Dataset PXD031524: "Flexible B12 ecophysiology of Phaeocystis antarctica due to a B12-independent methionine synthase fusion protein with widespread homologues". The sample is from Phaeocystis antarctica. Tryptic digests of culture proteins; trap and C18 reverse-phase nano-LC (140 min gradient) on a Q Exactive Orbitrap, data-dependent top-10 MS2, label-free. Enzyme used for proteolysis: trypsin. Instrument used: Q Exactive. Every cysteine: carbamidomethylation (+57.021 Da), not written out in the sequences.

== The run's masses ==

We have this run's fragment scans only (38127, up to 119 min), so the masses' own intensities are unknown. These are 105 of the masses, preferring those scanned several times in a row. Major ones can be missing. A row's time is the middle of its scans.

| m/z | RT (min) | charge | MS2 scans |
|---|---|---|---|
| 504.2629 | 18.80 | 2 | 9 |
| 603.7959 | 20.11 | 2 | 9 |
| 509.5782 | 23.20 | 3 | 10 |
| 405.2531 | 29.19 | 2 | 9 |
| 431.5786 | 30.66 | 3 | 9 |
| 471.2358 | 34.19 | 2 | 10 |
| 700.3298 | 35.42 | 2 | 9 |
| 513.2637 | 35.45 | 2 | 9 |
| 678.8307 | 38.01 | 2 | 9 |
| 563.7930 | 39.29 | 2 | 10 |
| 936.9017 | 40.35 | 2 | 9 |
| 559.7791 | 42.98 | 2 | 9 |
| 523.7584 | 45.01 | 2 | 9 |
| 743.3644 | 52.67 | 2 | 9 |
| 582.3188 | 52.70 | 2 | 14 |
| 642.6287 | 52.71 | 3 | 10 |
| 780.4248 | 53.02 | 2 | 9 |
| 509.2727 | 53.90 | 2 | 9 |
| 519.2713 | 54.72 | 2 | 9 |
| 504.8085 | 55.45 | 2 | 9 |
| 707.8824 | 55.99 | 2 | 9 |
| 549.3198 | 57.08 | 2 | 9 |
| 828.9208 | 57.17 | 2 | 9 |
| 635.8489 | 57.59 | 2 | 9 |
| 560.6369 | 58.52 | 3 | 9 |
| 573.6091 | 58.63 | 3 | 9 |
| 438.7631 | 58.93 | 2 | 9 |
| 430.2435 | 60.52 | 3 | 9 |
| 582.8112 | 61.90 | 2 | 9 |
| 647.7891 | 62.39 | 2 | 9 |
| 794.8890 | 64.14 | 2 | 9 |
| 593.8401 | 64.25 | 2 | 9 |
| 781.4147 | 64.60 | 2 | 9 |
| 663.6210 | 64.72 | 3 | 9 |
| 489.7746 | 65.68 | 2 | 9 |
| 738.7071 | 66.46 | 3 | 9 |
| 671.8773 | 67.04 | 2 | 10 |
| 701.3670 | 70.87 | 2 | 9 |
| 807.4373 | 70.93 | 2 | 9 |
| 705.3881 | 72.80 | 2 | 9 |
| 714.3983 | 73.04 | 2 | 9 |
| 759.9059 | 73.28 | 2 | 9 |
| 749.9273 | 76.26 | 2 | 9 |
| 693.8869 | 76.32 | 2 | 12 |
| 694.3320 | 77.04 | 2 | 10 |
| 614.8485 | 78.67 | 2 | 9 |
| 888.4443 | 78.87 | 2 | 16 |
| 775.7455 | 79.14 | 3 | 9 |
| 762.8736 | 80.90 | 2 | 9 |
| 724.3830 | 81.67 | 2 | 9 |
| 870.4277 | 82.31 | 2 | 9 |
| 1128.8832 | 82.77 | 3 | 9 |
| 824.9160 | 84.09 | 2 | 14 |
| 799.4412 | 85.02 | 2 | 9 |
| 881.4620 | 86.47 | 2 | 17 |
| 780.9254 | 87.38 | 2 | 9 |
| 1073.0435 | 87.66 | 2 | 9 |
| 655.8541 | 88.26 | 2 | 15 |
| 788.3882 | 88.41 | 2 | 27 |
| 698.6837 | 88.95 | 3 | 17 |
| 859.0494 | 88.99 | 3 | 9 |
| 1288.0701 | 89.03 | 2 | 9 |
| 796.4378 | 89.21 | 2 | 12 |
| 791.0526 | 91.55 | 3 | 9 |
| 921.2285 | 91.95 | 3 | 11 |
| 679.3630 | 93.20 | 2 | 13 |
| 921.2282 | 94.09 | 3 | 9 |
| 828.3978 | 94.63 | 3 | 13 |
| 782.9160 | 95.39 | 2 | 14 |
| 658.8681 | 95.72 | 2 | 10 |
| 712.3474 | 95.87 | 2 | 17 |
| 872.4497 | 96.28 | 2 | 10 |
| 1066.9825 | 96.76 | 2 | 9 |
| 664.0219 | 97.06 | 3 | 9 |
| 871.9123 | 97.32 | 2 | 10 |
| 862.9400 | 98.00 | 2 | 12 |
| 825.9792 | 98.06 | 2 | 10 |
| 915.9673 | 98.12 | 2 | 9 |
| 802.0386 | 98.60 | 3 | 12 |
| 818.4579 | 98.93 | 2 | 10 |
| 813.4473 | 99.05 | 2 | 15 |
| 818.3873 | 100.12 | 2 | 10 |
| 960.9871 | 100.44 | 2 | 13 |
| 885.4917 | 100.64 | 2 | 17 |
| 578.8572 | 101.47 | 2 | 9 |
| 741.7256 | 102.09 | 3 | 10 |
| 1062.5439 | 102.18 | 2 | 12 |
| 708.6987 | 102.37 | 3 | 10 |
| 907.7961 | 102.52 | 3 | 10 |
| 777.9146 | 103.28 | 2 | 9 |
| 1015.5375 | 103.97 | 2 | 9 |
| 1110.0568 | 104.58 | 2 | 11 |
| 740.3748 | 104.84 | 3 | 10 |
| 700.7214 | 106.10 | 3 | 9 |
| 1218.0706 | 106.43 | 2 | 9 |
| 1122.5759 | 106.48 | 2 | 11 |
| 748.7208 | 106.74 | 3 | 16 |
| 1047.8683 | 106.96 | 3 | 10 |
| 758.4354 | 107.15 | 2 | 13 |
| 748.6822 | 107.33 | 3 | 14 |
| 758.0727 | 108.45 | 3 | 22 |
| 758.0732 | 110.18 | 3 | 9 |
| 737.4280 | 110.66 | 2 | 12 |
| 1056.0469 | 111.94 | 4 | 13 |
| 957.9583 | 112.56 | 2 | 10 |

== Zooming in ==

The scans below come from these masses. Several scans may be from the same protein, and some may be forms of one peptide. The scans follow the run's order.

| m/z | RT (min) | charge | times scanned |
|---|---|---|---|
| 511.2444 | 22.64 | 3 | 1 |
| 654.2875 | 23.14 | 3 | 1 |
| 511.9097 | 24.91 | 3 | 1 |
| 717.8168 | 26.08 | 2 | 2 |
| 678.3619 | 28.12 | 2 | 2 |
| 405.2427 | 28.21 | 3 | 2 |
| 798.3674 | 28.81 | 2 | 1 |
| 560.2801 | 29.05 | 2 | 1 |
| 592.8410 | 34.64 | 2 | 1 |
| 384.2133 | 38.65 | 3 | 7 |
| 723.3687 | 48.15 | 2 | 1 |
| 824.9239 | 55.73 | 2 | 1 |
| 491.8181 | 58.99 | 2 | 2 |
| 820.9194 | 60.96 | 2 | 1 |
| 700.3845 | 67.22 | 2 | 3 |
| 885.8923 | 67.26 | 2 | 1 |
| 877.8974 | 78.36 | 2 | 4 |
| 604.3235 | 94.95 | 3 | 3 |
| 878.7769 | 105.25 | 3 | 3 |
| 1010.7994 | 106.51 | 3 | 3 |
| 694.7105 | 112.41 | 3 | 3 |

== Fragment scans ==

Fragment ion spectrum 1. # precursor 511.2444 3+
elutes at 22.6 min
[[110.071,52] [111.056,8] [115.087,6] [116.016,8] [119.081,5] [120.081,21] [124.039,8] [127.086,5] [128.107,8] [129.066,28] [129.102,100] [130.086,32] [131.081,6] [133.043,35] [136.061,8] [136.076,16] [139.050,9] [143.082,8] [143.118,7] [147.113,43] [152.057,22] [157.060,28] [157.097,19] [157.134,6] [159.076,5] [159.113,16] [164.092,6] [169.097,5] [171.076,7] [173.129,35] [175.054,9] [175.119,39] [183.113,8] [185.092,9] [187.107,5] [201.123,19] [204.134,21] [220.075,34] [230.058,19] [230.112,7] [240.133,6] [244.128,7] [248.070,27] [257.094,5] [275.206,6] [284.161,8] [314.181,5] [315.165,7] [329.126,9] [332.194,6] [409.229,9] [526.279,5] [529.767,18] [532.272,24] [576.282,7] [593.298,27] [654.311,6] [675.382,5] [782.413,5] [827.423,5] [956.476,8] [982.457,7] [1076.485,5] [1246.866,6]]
What it could be:
#1 CSVGATSSHLAEQGK - 0.99
From: Ketosynthase family 3 (KS3) domain-containing protein (PANT1444_LOCUS3978, A0A7S0E617)
Peaks accounted for: 110.071 immonium H | 129.102 y1-H2O | 130.086 y1-NH3 | 133.043 a1 | 147.113 y1 | 187.107 y2-NH3 | 204.134 y2 | 220.075 a2 | 230.058 b2-H2O | 230.112 internal GAT | 244.128 internal SVG | 248.070 b2 | 314.181 y6-H2O^2 | 315.165 y3-NH3 | 329.126 b3-H2O | 332.194 y3 | 532.272 y5 | 593.298 y12^2 | 782.413 y7 | 956.476 y9

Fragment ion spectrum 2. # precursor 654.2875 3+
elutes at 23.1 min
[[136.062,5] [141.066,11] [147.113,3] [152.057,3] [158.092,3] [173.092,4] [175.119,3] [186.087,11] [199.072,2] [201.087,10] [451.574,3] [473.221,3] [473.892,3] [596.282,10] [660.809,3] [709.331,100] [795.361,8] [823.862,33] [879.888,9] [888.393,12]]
What it could be:
#1 GGAEGGDPETAEETEEARR - 0.90
From: Uncharacterized protein (PANT1444_LOCUS14959, A0A7S0EYP3)
Peaks accounted for: 158.092 a3 | 173.092 internal TA | 175.119 y1 | 186.087 b3 | 201.087 internal AE | 596.282 y10^2 | 660.809 y11^2 | 709.331 y12^2 | 795.361 y14^2 | 823.862 y15^2 | 879.888 y16-NH3^2 | 888.393 y16^2

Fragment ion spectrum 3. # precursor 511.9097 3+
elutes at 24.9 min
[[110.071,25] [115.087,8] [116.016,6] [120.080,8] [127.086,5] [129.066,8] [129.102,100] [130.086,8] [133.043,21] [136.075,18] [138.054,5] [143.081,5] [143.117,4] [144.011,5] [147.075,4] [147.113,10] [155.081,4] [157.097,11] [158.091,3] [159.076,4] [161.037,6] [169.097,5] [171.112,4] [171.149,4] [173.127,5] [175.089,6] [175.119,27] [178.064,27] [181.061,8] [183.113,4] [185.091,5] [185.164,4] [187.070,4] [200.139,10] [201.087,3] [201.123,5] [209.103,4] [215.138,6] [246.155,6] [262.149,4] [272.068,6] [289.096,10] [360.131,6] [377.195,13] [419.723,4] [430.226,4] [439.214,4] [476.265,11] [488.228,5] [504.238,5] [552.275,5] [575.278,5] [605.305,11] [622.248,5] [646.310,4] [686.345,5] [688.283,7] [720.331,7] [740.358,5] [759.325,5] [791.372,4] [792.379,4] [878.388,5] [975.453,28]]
What it could be:
#1 CQAAKPSADEVMAR - 0.99
From: RanBP2-type domain-containing protein (PANT1444_LOCUS1615, A0A7S0HAA7)
Peaks accounted for: 133.043 a1 | 158.091 y1-NH3 | 175.119 y1 | 246.155 y2 | 272.068 b2-NH3 | 289.096 b2 | 360.131 b3 | 377.195 y3 | 476.265 y4 | 488.228 y9^2 | 552.275 y10^2 | 605.305 y5 | 720.331 y6 | 791.372 y7 | 792.379 y7 M+1 | 878.388 y8 | 975.453 y9

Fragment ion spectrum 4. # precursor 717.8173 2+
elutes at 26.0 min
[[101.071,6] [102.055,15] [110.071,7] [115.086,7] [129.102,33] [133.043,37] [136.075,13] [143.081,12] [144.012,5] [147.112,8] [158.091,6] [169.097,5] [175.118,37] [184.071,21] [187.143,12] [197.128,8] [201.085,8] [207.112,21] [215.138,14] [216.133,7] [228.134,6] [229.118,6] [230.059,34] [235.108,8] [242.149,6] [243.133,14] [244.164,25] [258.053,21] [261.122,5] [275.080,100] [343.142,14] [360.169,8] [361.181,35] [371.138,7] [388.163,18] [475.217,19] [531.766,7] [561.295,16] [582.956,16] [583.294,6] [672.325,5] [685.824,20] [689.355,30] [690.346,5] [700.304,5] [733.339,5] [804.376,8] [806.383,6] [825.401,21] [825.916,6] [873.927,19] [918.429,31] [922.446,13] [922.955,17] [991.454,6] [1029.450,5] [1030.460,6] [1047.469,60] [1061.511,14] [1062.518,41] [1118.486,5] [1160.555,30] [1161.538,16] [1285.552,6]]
What it could be:
#1 CNIENDQSIGER - 0.99
From: Pyruvate kinase (PANT1444_LOCUS8040, A0A7S0EFE3)
Peaks accounted for: 101.071 immonium Q | 102.055 immonium E | 133.043 a1 | 158.091 y1-NH3 | 175.118 y1 | 215.138 internal IE-CO | 228.134 internal NI | 243.133 internal IE | 258.053 b2-NH3 | 275.080 b2 | 360.169 a3 | 361.181 y3 | 371.138 b3-NH3 | 388.163 b3 | 561.295 y5 | 672.325 y6-NH3 | 689.355 y6 | 804.376 y7 | 918.429 y8 | 1029.450 y9-H2O | 1030.460 y9-H2O M+1 | 1047.469 y9 | 1160.555 y10

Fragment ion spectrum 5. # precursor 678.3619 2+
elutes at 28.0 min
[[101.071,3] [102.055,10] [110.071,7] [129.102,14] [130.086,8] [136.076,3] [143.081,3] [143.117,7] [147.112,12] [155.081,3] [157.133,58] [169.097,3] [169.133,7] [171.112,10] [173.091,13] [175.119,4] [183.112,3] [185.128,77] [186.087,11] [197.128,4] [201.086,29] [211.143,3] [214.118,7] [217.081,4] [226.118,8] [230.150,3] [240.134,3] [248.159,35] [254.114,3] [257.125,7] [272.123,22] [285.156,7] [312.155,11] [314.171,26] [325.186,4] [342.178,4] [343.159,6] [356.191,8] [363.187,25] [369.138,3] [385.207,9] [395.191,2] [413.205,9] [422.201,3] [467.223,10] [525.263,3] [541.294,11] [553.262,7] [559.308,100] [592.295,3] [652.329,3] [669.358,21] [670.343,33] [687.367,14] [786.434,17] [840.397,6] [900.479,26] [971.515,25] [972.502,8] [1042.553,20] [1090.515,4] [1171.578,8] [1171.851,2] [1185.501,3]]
What it could be:
#1 LAEAANVQPVDTK - 0.99
From: Uncharacterized protein (PANT1444_LOCUS1349, A0A7S0DZ20)
Peaks accounted for: 101.071 immonium Q | 102.055 immonium E | 129.102 y1-H2O | 130.086 y1-NH3 | 143.081 internal AA | 147.112 y1 | 157.133 a2 | 169.133 internal PV-CO | 173.091 internal AE-CO | 185.128 b2 | 186.087 internal AN | 197.128 internal PV | 201.086 internal AE | 214.118 internal NV | 217.081 internal DT | 226.118 internal QP | 230.150 y2-H2O | 248.159 y2 | 254.114 internal AEA-H2O | 257.125 internal AAN | 272.123 internal AEA | 285.156 internal ANV | 312.155 internal PVD | 314.171 b3 | 325.186 internal VQP | 342.178 internal NVQ | 343.159 internal AEAA | 356.191 internal AANV | 363.187 y3 | 385.207 b4 | 413.205 internal PVDT | 541.294 y5-H2O | 553.262 b6-NH3 | 559.308 y5 | 652.329 b7-NH3 | 669.358 b7 | 670.343 y6-NH3 | 687.367 y6 | 786.434 y7 | 900.479 y8 | 971.515 y9 | 1042.553 y10

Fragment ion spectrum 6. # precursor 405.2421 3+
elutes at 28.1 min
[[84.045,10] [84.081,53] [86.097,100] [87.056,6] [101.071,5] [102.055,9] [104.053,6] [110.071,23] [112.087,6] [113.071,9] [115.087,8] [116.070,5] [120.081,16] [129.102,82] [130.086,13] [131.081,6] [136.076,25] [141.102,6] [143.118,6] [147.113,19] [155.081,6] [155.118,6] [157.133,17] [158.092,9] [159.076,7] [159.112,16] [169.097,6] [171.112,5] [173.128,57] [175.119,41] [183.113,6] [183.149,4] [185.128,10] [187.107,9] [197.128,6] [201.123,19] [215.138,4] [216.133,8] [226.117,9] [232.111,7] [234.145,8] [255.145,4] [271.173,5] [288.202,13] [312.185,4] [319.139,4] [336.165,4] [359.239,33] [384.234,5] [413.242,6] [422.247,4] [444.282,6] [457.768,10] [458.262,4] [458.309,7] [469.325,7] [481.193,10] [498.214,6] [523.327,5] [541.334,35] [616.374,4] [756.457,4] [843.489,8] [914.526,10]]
What it could be:
#1 VSIASSKPPLSK - 0.99
From: Uncharacterized protein (PANT1444_LOCUS1349, A0A7S0DZ20)
Peaks accounted for: 84.081 immonium K-NH3 | 86.097 immonium L/I | 129.102 y1-H2O | 130.086 y1-NH3 | 147.113 y1 | 159.112 a2 | 169.097 b2-H2O | 187.107 b2 | 216.133 y2-H2O | 234.145 y2 | 271.173 y5^2 | 413.242 y8-H2O^2 | 422.247 y8^2 | 444.282 y4 | 457.768 y9^2 | 458.262 b5 | 523.327 y5-H2O | 541.334 y5 | 756.457 y7 | 843.489 y8 | 914.526 y9

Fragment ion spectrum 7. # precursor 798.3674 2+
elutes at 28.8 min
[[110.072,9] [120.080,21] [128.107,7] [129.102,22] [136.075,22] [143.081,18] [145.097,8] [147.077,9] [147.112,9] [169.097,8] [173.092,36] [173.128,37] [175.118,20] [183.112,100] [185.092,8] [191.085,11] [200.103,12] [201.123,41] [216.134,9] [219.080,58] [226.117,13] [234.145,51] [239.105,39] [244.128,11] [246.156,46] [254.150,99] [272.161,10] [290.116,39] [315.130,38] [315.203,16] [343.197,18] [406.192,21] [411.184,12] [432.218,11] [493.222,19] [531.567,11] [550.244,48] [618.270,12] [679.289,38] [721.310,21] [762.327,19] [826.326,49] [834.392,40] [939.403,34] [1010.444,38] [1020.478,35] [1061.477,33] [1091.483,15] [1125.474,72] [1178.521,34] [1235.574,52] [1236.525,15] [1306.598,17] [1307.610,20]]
What it could be:
#1 M(ox)AAASQSVLSGTDDAR - 0.99
From: Uncharacterized protein (PANT1444_LOCUS11906, A0A7S0HN60)
Peaks accounted for: 175.118 y1 | 191.085 a2 | 219.080 b2 | 226.117 b3-CH4SO | 246.156 y2 | 290.116 b3 | 721.310 y7 | 834.392 y8

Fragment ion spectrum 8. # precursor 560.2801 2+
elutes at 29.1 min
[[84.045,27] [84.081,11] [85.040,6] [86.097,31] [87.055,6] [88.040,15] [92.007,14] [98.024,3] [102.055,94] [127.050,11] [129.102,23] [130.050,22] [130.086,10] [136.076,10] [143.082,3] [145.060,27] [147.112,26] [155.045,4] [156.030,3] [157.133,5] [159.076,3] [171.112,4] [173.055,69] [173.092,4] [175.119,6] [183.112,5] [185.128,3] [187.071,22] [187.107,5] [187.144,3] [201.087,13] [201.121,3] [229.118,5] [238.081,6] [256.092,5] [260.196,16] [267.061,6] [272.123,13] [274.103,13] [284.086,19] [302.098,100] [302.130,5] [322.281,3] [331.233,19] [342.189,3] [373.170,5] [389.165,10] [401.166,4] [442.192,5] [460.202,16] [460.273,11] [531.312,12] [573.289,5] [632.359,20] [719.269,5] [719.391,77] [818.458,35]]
What it could be:
#1 DGEVSTAEALK - 0.99
From: Thioredoxin domain-containing protein (PANT1444_LOCUS3038, A0A7S0E2L2)
Peaks accounted for: 84.045 immonium E-H2O | 84.081 immonium K-NH3 | 86.097 immonium L/I | 88.040 a1 | 102.055 immonium E | 129.102 y1-H2O | 130.086 y1-NH3 | 145.060 a2 | 147.112 y1 | 155.045 b2-H2O | 157.133 internal AL-CO | 159.076 internal GE-CO | 173.055 b2 | 173.092 internal TA | 185.128 internal AL | 187.071 internal GE | 187.107 internal VS | 201.087 internal AE | 201.121 internal EV-CO | 229.118 internal EV | 260.196 y2 | 272.123 internal AEA | 274.103 a3 | 284.086 b3-H2O | 302.098 b3 | 331.233 y3 | 373.170 a4 | 389.165 internal STAE | 401.166 b4 | 460.273 y4 | 531.312 y5 | 632.359 y6 | 719.391 y7 | 818.458 y8

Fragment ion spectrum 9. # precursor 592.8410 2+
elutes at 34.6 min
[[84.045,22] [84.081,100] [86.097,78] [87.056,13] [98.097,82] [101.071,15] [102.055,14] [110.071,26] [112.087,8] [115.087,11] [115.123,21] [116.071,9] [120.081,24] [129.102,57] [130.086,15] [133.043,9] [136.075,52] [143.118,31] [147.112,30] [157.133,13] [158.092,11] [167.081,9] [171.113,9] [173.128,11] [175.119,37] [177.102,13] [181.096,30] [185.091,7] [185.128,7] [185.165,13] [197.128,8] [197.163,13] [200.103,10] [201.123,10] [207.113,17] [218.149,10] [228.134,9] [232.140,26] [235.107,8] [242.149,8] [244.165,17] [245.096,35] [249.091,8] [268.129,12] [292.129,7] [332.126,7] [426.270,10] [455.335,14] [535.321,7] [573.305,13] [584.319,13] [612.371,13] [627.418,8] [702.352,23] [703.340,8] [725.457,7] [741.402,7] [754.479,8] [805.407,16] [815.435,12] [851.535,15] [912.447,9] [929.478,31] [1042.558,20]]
What it could be:
#1 KGLLAEINNGR - 0.75
#2 none of these - 0.25
From: Chlorophyll a-b binding protein, chloroplastic (PANT1444_LOCUS19392, A0A7S0I1P5), if the peptide is right
Peaks accounted for: 84.045 immonium E-H2O | 84.081 immonium K-NH3 | 86.097 immonium L/I | 87.056 immonium N | 102.055 immonium E | 112.087 immonium R-NH3 | 158.092 y1-NH3 | 175.119 y1 | 232.140 y2 | 573.305 y5 | 612.371 b6 | 702.352 y6 | 725.457 b7

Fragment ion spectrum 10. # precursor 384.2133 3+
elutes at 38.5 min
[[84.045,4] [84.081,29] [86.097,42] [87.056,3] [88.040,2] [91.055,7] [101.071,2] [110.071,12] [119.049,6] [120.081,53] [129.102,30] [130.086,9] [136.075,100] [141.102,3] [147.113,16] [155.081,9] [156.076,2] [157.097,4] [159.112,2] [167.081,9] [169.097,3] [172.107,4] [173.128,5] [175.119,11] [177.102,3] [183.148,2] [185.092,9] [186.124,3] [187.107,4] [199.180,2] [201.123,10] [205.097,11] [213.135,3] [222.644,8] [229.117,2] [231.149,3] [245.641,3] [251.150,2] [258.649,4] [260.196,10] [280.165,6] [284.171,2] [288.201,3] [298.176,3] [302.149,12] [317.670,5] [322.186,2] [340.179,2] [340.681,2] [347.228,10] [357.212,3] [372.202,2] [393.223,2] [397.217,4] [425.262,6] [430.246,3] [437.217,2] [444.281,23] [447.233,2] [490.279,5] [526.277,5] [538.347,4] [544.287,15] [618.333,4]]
What it could be:
#1 GGKPGFYPSLK - 0.99
From: Chlorophyll a-b binding protein, chloroplastic (PANT1444_LOCUS19392, A0A7S0I1P5)
Peaks accounted for: 84.081 immonium K-NH3 | 86.097 immonium L/I | 87.056 a2 | 120.081 immonium F | 129.102 y1-H2O | 130.086 y1-NH3 | 136.075 immonium Y | 147.113 y1 | 155.081 internal PG | 157.097 internal PS-CO | 167.081 internal PS-H2O | 173.128 internal SL-CO | 177.102 internal GF-CO | 185.092 internal PS | 186.124 internal GK | 201.123 internal SL | 205.097 internal GF | 222.644 y4^2 | 260.196 y2 | 280.165 internal PSL-H2O | 298.176 internal PSL | 302.149 internal PGF | 322.186 b4-H2O | 347.228 y3 | 397.217 b5 | 430.246 internal KPGF | 437.217 b9-H2O^2 | 444.281 y4 | 526.277 b6-H2O | 544.287 b6

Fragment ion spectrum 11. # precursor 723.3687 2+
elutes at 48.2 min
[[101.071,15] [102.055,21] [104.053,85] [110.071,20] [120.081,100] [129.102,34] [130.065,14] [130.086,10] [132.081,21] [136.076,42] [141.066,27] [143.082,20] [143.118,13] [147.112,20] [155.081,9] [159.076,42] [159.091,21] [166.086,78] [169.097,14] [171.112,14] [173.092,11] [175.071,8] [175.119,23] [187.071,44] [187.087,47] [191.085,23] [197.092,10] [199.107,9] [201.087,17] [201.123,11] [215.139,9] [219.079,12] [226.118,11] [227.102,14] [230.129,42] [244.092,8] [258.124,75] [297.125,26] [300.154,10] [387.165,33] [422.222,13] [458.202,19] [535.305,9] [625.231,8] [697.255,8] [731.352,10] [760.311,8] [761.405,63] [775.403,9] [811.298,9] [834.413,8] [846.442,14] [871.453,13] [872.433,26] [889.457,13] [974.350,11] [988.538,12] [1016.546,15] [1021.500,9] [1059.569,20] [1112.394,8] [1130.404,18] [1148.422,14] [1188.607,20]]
What it could be:
#1 AWEAVQPELSTSK - 0.99
From: tRNA-binding domain-containing protein (PANT1444_LOCUS9047, A0A7S0HMM9)
Peaks accounted for: 101.071 immonium Q | 102.055 immonium E | 129.102 y1-H2O | 130.086 y1-NH3 | 147.112 y1 | 159.091 immonium W | 230.129 a2 | 258.124 b2 | 300.154 internal EAV | 387.165 b3 | 422.222 y4 | 458.202 b4 | 535.305 y5 | 761.405 y7 | 871.453 y8-H2O | 872.433 y8-NH3 | 889.457 y8 | 988.538 y9 | 1059.569 y10 | 1188.607 y11

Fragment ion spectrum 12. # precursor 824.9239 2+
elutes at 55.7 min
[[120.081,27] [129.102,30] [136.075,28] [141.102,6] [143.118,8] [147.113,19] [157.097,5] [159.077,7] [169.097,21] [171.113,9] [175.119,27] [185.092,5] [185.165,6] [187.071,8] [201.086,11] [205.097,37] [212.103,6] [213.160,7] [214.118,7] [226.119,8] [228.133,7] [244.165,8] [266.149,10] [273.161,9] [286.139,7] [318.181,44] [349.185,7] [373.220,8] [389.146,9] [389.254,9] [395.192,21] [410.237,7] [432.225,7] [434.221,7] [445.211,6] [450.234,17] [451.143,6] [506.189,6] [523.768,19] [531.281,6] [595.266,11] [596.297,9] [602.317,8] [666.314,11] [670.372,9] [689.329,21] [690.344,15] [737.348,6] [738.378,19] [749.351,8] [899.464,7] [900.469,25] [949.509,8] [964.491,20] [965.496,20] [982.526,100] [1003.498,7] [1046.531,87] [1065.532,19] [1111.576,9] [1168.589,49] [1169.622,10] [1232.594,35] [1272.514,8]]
What it could be:
#1 FGLVGEPTVM(ox)AGTPTR - 0.99
From: Gamma-glutamylcyclotransferase (PANT1444_LOCUS1432, A0A7S0DZU1)
Peaks accounted for: 120.081 immonium F | 175.119 y1 | 205.097 b2 | 286.139 internal VGE | 318.181 b3 | 373.220 y3 | 445.211 internal PTVM(ox) | 523.768 y10^2 | 531.281 y5 | 602.317 y6 | 749.351 y7 | 900.469 b9 | 982.526 y10-CH4SO | 1046.531 y10 | 1111.576 y11-CH4SO | 1168.589 y12-CH4SO | 1232.594 y12

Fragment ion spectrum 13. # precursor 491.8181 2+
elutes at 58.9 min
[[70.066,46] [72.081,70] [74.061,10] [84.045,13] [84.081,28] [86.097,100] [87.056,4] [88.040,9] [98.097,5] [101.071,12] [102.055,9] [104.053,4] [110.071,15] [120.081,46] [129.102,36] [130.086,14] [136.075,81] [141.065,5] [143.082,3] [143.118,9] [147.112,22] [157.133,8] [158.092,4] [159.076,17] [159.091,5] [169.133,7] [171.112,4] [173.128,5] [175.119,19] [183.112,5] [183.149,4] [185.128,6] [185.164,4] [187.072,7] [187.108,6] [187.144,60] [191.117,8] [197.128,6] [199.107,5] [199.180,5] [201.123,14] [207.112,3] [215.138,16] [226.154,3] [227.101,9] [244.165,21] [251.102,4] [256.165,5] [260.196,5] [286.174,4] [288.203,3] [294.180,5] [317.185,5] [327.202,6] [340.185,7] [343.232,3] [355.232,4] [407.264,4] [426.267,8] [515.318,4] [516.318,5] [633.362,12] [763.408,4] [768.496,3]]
What it could be:
#1 TLAALAVVPK - 0.98
From: Alanine--tRNA ligase (PANT1444_LOCUS18254, A0A7S0HYM9)
Peaks accounted for: 70.066 immonium P | 72.081 immonium V | 74.061 a1 | 84.081 immonium K-NH3 | 86.097 immonium L/I | 129.102 y1-H2O | 130.086 y1-NH3 | 143.082 internal AA | 143.118 internal AV-CO | 147.112 y1 | 157.133 internal LA-CO | 171.112 internal AV | 185.128 internal LA | 187.144 a2 | 197.128 b2-H2O | 215.138 b2 | 226.154 y2-H2O | 244.165 y2 | 256.165 internal LAA | 286.174 b3 | 327.202 internal AALA | 343.232 y3 | 355.232 internal ALAV | 768.496 y8

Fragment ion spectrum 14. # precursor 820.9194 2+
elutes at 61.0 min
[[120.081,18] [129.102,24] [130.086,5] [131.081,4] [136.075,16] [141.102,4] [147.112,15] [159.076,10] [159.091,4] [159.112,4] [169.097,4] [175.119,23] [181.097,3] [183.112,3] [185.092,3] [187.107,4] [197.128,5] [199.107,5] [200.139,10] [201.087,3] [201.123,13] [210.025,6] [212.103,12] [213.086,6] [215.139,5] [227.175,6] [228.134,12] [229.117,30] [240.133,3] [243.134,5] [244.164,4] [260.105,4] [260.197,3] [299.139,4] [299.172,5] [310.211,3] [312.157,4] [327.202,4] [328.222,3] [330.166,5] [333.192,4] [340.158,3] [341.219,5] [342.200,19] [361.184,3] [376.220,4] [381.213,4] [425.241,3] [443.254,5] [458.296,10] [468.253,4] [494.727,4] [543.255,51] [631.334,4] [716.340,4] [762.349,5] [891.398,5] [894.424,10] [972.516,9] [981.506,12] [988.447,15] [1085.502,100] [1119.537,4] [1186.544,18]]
What it could be:
#1 VELLTPPEGCAIGER - 0.99
From: tRNA-binding domain-containing protein (PANT1444_LOCUS9047, A0A7S0HMM9)
Peaks accounted for: 175.119 y1 | 181.097 internal TP-H2O | 197.128 internal LT-H2O | 199.107 internal TP | 201.123 a2 | 215.139 internal LT | 227.175 internal LL | 229.117 b2 | 243.134 internal EL | 310.211 internal LLT-H2O | 328.222 internal LLT | 342.200 b3 | 361.184 y3 | 494.727 y9^2 | 543.255 y10^2 | 762.349 y7 | 891.398 y8 | 988.447 y9 | 1085.502 y10 | 1186.544 y11
Another precursor seems to contribute: KGPNAPDVDM(ox)SVLM(ox)GANVANEVAK [z=3] - 147.112 y1 | 468.253 b5 | 631.334 y6 | 894.424 b9 | 1119.537 y11

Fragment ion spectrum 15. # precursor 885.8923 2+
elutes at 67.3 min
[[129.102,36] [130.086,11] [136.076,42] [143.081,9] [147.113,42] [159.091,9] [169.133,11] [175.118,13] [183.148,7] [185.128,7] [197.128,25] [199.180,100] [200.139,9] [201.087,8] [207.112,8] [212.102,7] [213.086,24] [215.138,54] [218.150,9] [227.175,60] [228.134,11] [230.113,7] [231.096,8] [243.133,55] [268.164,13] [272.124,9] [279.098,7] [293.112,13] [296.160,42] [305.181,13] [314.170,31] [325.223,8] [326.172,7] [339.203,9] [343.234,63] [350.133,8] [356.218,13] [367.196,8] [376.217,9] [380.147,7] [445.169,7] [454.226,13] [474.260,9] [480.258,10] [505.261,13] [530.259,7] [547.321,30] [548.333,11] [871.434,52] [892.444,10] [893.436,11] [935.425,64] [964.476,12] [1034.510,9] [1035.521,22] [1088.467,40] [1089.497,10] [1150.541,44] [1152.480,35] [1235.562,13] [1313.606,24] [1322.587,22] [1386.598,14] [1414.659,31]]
What it could be:
#1 ELAASFGCPWM(ox)EASAK - 0.99
From: Ras-like protein (PANT1444_LOCUS12511, A0A7S0HL94)
Peaks accounted for: 129.102 y1-H2O | 130.086 y1-NH3 | 147.113 y1 | 159.091 immonium W | 200.139 y2-H2O | 212.102 internal AAS-H2O | 215.138 a2 | 218.150 y2 | 230.113 internal AAS | 243.133 b2 | 296.160 b3-H2O | 305.181 y3 | 314.170 b3 | 367.196 b4-H2O | 376.217 y4 | 454.226 b5-H2O | 505.261 y5 | 871.434 y8-CH4SO | 935.425 y8 | 1152.480 y10 | 1322.587 y12-CH4SO

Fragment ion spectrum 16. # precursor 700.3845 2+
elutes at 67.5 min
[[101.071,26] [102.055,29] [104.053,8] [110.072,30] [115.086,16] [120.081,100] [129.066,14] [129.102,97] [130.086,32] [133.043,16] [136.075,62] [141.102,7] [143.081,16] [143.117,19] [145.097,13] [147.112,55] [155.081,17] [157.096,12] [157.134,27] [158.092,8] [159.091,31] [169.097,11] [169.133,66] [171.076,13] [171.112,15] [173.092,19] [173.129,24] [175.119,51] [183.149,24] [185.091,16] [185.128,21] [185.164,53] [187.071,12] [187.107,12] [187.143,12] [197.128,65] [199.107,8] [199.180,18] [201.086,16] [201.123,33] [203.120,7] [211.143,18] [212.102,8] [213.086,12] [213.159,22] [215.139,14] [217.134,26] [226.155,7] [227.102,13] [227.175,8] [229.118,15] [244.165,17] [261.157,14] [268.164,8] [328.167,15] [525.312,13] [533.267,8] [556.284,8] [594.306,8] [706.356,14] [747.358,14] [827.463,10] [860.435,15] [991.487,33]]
What it could be: no peptide assigned

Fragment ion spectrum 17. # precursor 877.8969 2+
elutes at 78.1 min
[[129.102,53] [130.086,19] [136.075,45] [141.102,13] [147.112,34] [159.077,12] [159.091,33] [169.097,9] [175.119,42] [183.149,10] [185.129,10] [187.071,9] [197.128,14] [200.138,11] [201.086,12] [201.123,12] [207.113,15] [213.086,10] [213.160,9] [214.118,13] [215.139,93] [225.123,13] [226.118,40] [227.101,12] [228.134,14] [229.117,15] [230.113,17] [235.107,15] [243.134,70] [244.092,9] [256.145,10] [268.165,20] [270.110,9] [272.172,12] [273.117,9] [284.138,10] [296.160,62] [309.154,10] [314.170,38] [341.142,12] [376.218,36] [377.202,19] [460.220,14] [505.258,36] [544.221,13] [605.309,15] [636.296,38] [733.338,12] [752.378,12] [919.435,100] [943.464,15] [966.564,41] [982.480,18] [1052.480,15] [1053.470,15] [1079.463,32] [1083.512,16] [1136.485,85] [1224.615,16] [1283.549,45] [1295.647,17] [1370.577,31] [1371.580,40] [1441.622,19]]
Against scan 15, this peptide measures about 15.99 Da lighter. The peaks in common include that scan's b2, b3, y1, y4 and y5. Shifted by that mass: that scan's y8 to 919.435, y10 to 1136.485.
What it could be:
#1 ELAASFGCPWMEASAK - 0.99
From: Ras-like protein (PANT1444_LOCUS12511, A0A7S0HL94)
Peaks accounted for: 129.102 y1-H2O | 130.086 y1-NH3 | 147.112 y1 | 159.077 internal AS | 159.091 immonium W | 185.129 internal LA | 200.138 y2-H2O | 201.086 internal EA | 201.123 y2-NH3 | 207.113 internal SF-CO | 215.139 a2 | 225.123 b2-H2O | 230.113 internal AAS | 235.107 internal SF | 243.134 b2 | 256.145 internal PW-CO | 284.138 internal PW | 296.160 b3-H2O | 314.170 b3 | 376.218 y4 | 460.220 y8^2 | 505.258 y5 | 544.221 internal PWME | 636.296 y6 | 919.435 y8 | 1079.463 y9 | 1136.485 y10 | 1283.549 y11 | 1370.577 y12 | 1371.580 y12 M+1 | 1441.622 y13

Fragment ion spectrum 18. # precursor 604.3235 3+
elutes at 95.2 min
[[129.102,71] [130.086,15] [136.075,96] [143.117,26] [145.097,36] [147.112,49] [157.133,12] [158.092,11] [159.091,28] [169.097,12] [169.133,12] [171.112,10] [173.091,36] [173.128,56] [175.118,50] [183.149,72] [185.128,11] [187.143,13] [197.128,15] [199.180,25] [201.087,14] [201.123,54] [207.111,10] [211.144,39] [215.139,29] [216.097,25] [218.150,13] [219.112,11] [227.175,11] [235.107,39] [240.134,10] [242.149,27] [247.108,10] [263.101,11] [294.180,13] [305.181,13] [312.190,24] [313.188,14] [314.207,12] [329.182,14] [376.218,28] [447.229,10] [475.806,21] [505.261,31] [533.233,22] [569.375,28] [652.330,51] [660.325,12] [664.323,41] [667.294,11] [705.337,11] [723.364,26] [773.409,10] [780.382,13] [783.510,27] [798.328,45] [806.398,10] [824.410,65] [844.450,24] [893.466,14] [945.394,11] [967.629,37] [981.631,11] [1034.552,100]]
What it could be:
#1 TAYTNILPITAFEASAK - 0.99
From: Pyruvate kinase (PANT1444_LOCUS8040, A0A7S0EFE3)
Peaks accounted for: 129.102 y1-H2O | 130.086 y1-NH3 | 136.075 immonium Y | 145.097 a2 | 147.112 y1 | 173.091 b2 | 183.149 internal LP-CO | 187.143 internal IT-CO | 197.128 internal IT-H2O | 199.180 internal IL-CO | 201.087 internal EA | 201.123 y2-NH3 | 207.111 internal AY-CO | 211.144 internal LP | 215.139 internal IT | 216.097 internal TN | 218.150 y2 | 219.112 internal AF | 227.175 internal IL | 235.107 internal AY | 294.180 internal PIT-H2O | 305.181 y3 | 312.190 internal PIT | 329.182 internal TNI | 376.218 y4 | 505.261 y5 | 533.233 b5-H2O | 652.330 y6 | 664.323 b6 | 723.364 y7 | 806.398 y8-H2O | 824.410 y8 | 1034.552 y10

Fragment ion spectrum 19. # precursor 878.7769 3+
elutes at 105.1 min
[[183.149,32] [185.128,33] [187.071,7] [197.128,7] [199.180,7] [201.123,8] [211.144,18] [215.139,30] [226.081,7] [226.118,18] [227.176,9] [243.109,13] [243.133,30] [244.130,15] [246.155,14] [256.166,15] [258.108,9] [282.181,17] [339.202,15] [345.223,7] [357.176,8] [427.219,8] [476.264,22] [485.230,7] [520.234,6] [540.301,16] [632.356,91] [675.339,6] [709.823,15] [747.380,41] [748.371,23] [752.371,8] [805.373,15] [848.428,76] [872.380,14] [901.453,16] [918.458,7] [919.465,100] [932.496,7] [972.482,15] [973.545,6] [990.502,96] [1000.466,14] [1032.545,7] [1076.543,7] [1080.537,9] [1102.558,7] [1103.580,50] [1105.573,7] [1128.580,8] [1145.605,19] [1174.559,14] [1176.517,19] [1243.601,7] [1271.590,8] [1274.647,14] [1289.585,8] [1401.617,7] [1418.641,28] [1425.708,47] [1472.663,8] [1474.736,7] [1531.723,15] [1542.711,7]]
What it could be:
#1 IENQEGLDKFDEILAATDGVMVAR - 0.99
From: Pyruvate kinase (PANT1444_LOCUS8040, A0A7S0EFE3)
Peaks accounted for: 185.128 internal LA | 187.071 internal EG | 199.180 internal IL-CO | 215.139 a2 | 227.176 internal IL | 243.109 internal NQ | 243.133 b2 | 244.130 internal DK | 246.155 y2 | 256.166 internal LAA | 258.108 internal QE | 345.223 y3 | 357.176 b3 | 476.264 y4 | 485.230 b4 | 632.356 y6 | 709.823 b12^2 | 747.380 y7 | 848.428 y8 | 901.453 y9-H2O | 919.465 y9 | 972.482 y10-H2O | 990.502 y10 | 1103.580 y11 | 1271.590 b11-H2O | 1401.617 b12-NH3 | 1418.641 b12 | 1531.723 b13

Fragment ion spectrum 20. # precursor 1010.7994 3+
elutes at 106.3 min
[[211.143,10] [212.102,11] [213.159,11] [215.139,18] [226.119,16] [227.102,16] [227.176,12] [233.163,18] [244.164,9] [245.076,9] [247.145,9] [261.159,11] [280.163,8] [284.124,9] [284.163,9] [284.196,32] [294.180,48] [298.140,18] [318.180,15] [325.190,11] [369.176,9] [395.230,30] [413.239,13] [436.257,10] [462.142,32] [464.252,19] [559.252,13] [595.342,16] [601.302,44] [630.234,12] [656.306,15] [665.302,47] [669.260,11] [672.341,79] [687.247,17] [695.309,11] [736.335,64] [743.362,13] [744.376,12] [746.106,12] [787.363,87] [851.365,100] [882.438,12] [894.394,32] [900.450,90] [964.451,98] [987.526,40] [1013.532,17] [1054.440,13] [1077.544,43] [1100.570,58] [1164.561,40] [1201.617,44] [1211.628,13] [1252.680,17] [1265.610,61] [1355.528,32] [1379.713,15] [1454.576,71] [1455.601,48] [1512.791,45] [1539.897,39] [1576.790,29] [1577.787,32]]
What it could be:
#1 IFCTM(ox)GPACWDVPTITSLIDAGM(ox)NTAR - 0.90
From: Pyruvate kinase (PANT1444_LOCUS8040, A0A7S0EFE3)
Peaks accounted for: 226.119 internal GPA | 233.163 a2 | 261.159 b2 | 413.239 internal PTIT | 462.142 internal CWD | 601.302 y6-CH4SO | 630.234 internal PACWD | 665.302 y6 | 672.341 y7-CH4SO | 736.335 y7 | 787.363 y8-CH4SO | 851.365 y8 | 894.394 b8 | 900.450 y9-CH4SO | 964.451 y9 | 1013.532 y10-CH4SO | 1077.544 y10 | 1100.570 y11-CH4SO | 1164.561 y11 | 1201.617 y12-CH4SO | 1265.610 y12 | 1355.528 b11 | 1454.576 b12 | 1512.791 y15-CH4SO | 1576.790 y15 | 1577.787 y15 M+1

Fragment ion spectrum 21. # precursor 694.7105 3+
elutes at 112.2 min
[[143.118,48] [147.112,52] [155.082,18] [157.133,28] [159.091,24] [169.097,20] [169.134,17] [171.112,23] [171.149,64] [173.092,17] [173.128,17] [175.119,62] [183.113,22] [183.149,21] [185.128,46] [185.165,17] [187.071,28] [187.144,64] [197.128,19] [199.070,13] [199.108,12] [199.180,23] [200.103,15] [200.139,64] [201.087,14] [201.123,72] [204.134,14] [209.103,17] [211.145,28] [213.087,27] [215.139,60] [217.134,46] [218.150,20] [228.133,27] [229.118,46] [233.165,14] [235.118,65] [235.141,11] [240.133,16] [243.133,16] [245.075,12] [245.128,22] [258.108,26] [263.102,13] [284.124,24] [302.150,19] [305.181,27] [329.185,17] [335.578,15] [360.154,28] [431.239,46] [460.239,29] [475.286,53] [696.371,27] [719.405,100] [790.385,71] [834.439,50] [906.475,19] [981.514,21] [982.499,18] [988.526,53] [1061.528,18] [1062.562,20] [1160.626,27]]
What it could be:
#1 VVPHPVPFDLFDPFGLSAK - 0.90
From: Chlorophyll a-b binding protein, chloroplastic (PANT1444_LOCUS19392, A0A7S0I1P5)
Peaks accounted for: 147.112 y1 | 171.149 a2 | 200.139 y2-H2O | 201.123 y2-NH3 | 217.134 b4^2 | 218.150 y2 | 302.150 internal PFG | 305.181 y3 | 329.185 internal GLSA | 360.154 internal PFD | 431.239 internal VPHP | 475.286 y5 | 719.405 y7 | 834.439 y8 | 981.514 y9 | 988.526 b9

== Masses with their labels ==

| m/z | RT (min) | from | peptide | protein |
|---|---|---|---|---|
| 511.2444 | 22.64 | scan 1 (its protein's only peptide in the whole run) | CSVGATSSHLAEQGK | Ketosynthase family 3 (KS3) domain-containing protein (A0A7S0E617) (rests on one peptide) |
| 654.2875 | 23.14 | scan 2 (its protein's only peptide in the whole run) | GGAEGGDPETAEETEEARR | Uncharacterized protein (A0A7S0EYP3) (rests on one peptide) |
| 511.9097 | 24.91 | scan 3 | CQAAKPSADEVMAR | RanBP2-type domain-containing protein (A0A7S0HAA7) |
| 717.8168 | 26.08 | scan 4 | CNIENDQSIGER | Pyruvate kinase (A0A7S0EFE3) |
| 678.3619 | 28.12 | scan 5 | LAEAANVQPVDTK | Uncharacterized protein (A0A7S0DZ20) |
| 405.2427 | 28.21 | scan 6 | VSIASSKPPLSK | Uncharacterized protein (A0A7S0DZ20) |
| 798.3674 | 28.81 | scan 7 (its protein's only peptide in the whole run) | M(ox)AAASQSVLSGTDDAR | Uncharacterized protein (A0A7S0HN60) (rests on one peptide) |
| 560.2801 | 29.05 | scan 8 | DGEVSTAEALK | Thioredoxin domain-containing protein (A0A7S0E2L2) |
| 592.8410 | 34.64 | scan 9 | KGLLAEINNGR (uncertain) | Chlorophyll a-b binding protein, chloroplastic (A0A7S0I1P5), if the peptide is right |
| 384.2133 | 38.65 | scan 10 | GGKPGFYPSLK | Chlorophyll a-b binding protein, chloroplastic (A0A7S0I1P5) |
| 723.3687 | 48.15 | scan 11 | AWEAVQPELSTSK | tRNA-binding domain-containing protein (A0A7S0HMM9) |
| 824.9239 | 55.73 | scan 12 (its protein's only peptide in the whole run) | FGLVGEPTVM(ox)AGTPTR | Gamma-glutamylcyclotransferase (A0A7S0DZU1) (rests on one peptide) |
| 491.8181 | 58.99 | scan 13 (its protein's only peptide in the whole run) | TLAALAVVPK | Alanine--tRNA ligase (A0A7S0HYM9) (rests on one peptide) |
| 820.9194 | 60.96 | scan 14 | VELLTPPEGCAIGER | tRNA-binding domain-containing protein (A0A7S0HMM9) |
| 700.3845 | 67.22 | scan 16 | unknown | - |
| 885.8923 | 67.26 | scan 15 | ELAASFGCPWM(ox)EASAK | Ras-like protein (A0A7S0HL94) |
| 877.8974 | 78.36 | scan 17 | ELAASFGCPWMEASAK | Ras-like protein (A0A7S0HL94) |
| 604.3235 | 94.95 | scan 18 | TAYTNILPITAFEASAK | Pyruvate kinase (A0A7S0EFE3) |
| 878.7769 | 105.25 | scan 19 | IENQEGLDKFDEILAATDGVMVAR | Pyruvate kinase (A0A7S0EFE3) |
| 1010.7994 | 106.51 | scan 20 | IFCTM(ox)GPACWDVPTITSLIDAGM(ox)NTAR | Pyruvate kinase (A0A7S0EFE3) |
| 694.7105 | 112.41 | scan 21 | VVPHPVPFDLFDPFGLSAK | Chlorophyll a-b binding protein, chloroplastic (A0A7S0I1P5) |

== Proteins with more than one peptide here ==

- Scans 4, 18, 19 and 20: 4 peptides of Pyruvate kinase (PANT1444_LOCUS8040, A0A7S0EFE3). These scans cover residues 9-35, 150-161, 227-250 and 495-511 of its 519 residues.
- Scans 5 and 6: 2 peptides of Uncharacterized protein (PANT1444_LOCUS1349, A0A7S0DZ20). These scans cover residues 87-99 and 121-132 of its 211 residues.
- Scans 10 and 21: 2 peptides of Chlorophyll a-b binding protein, chloroplastic (PANT1444_LOCUS19392, A0A7S0I1P5). These scans cover residues 3-13 and 15-33 of its 109 residues. Scan 9 may belong here too.
- Scans 11 and 14: 2 peptides of tRNA-binding domain-containing protein (PANT1444_LOCUS9047, A0A7S0HMM9). These scans cover residues 110-124 and 149-161 of its 190 residues.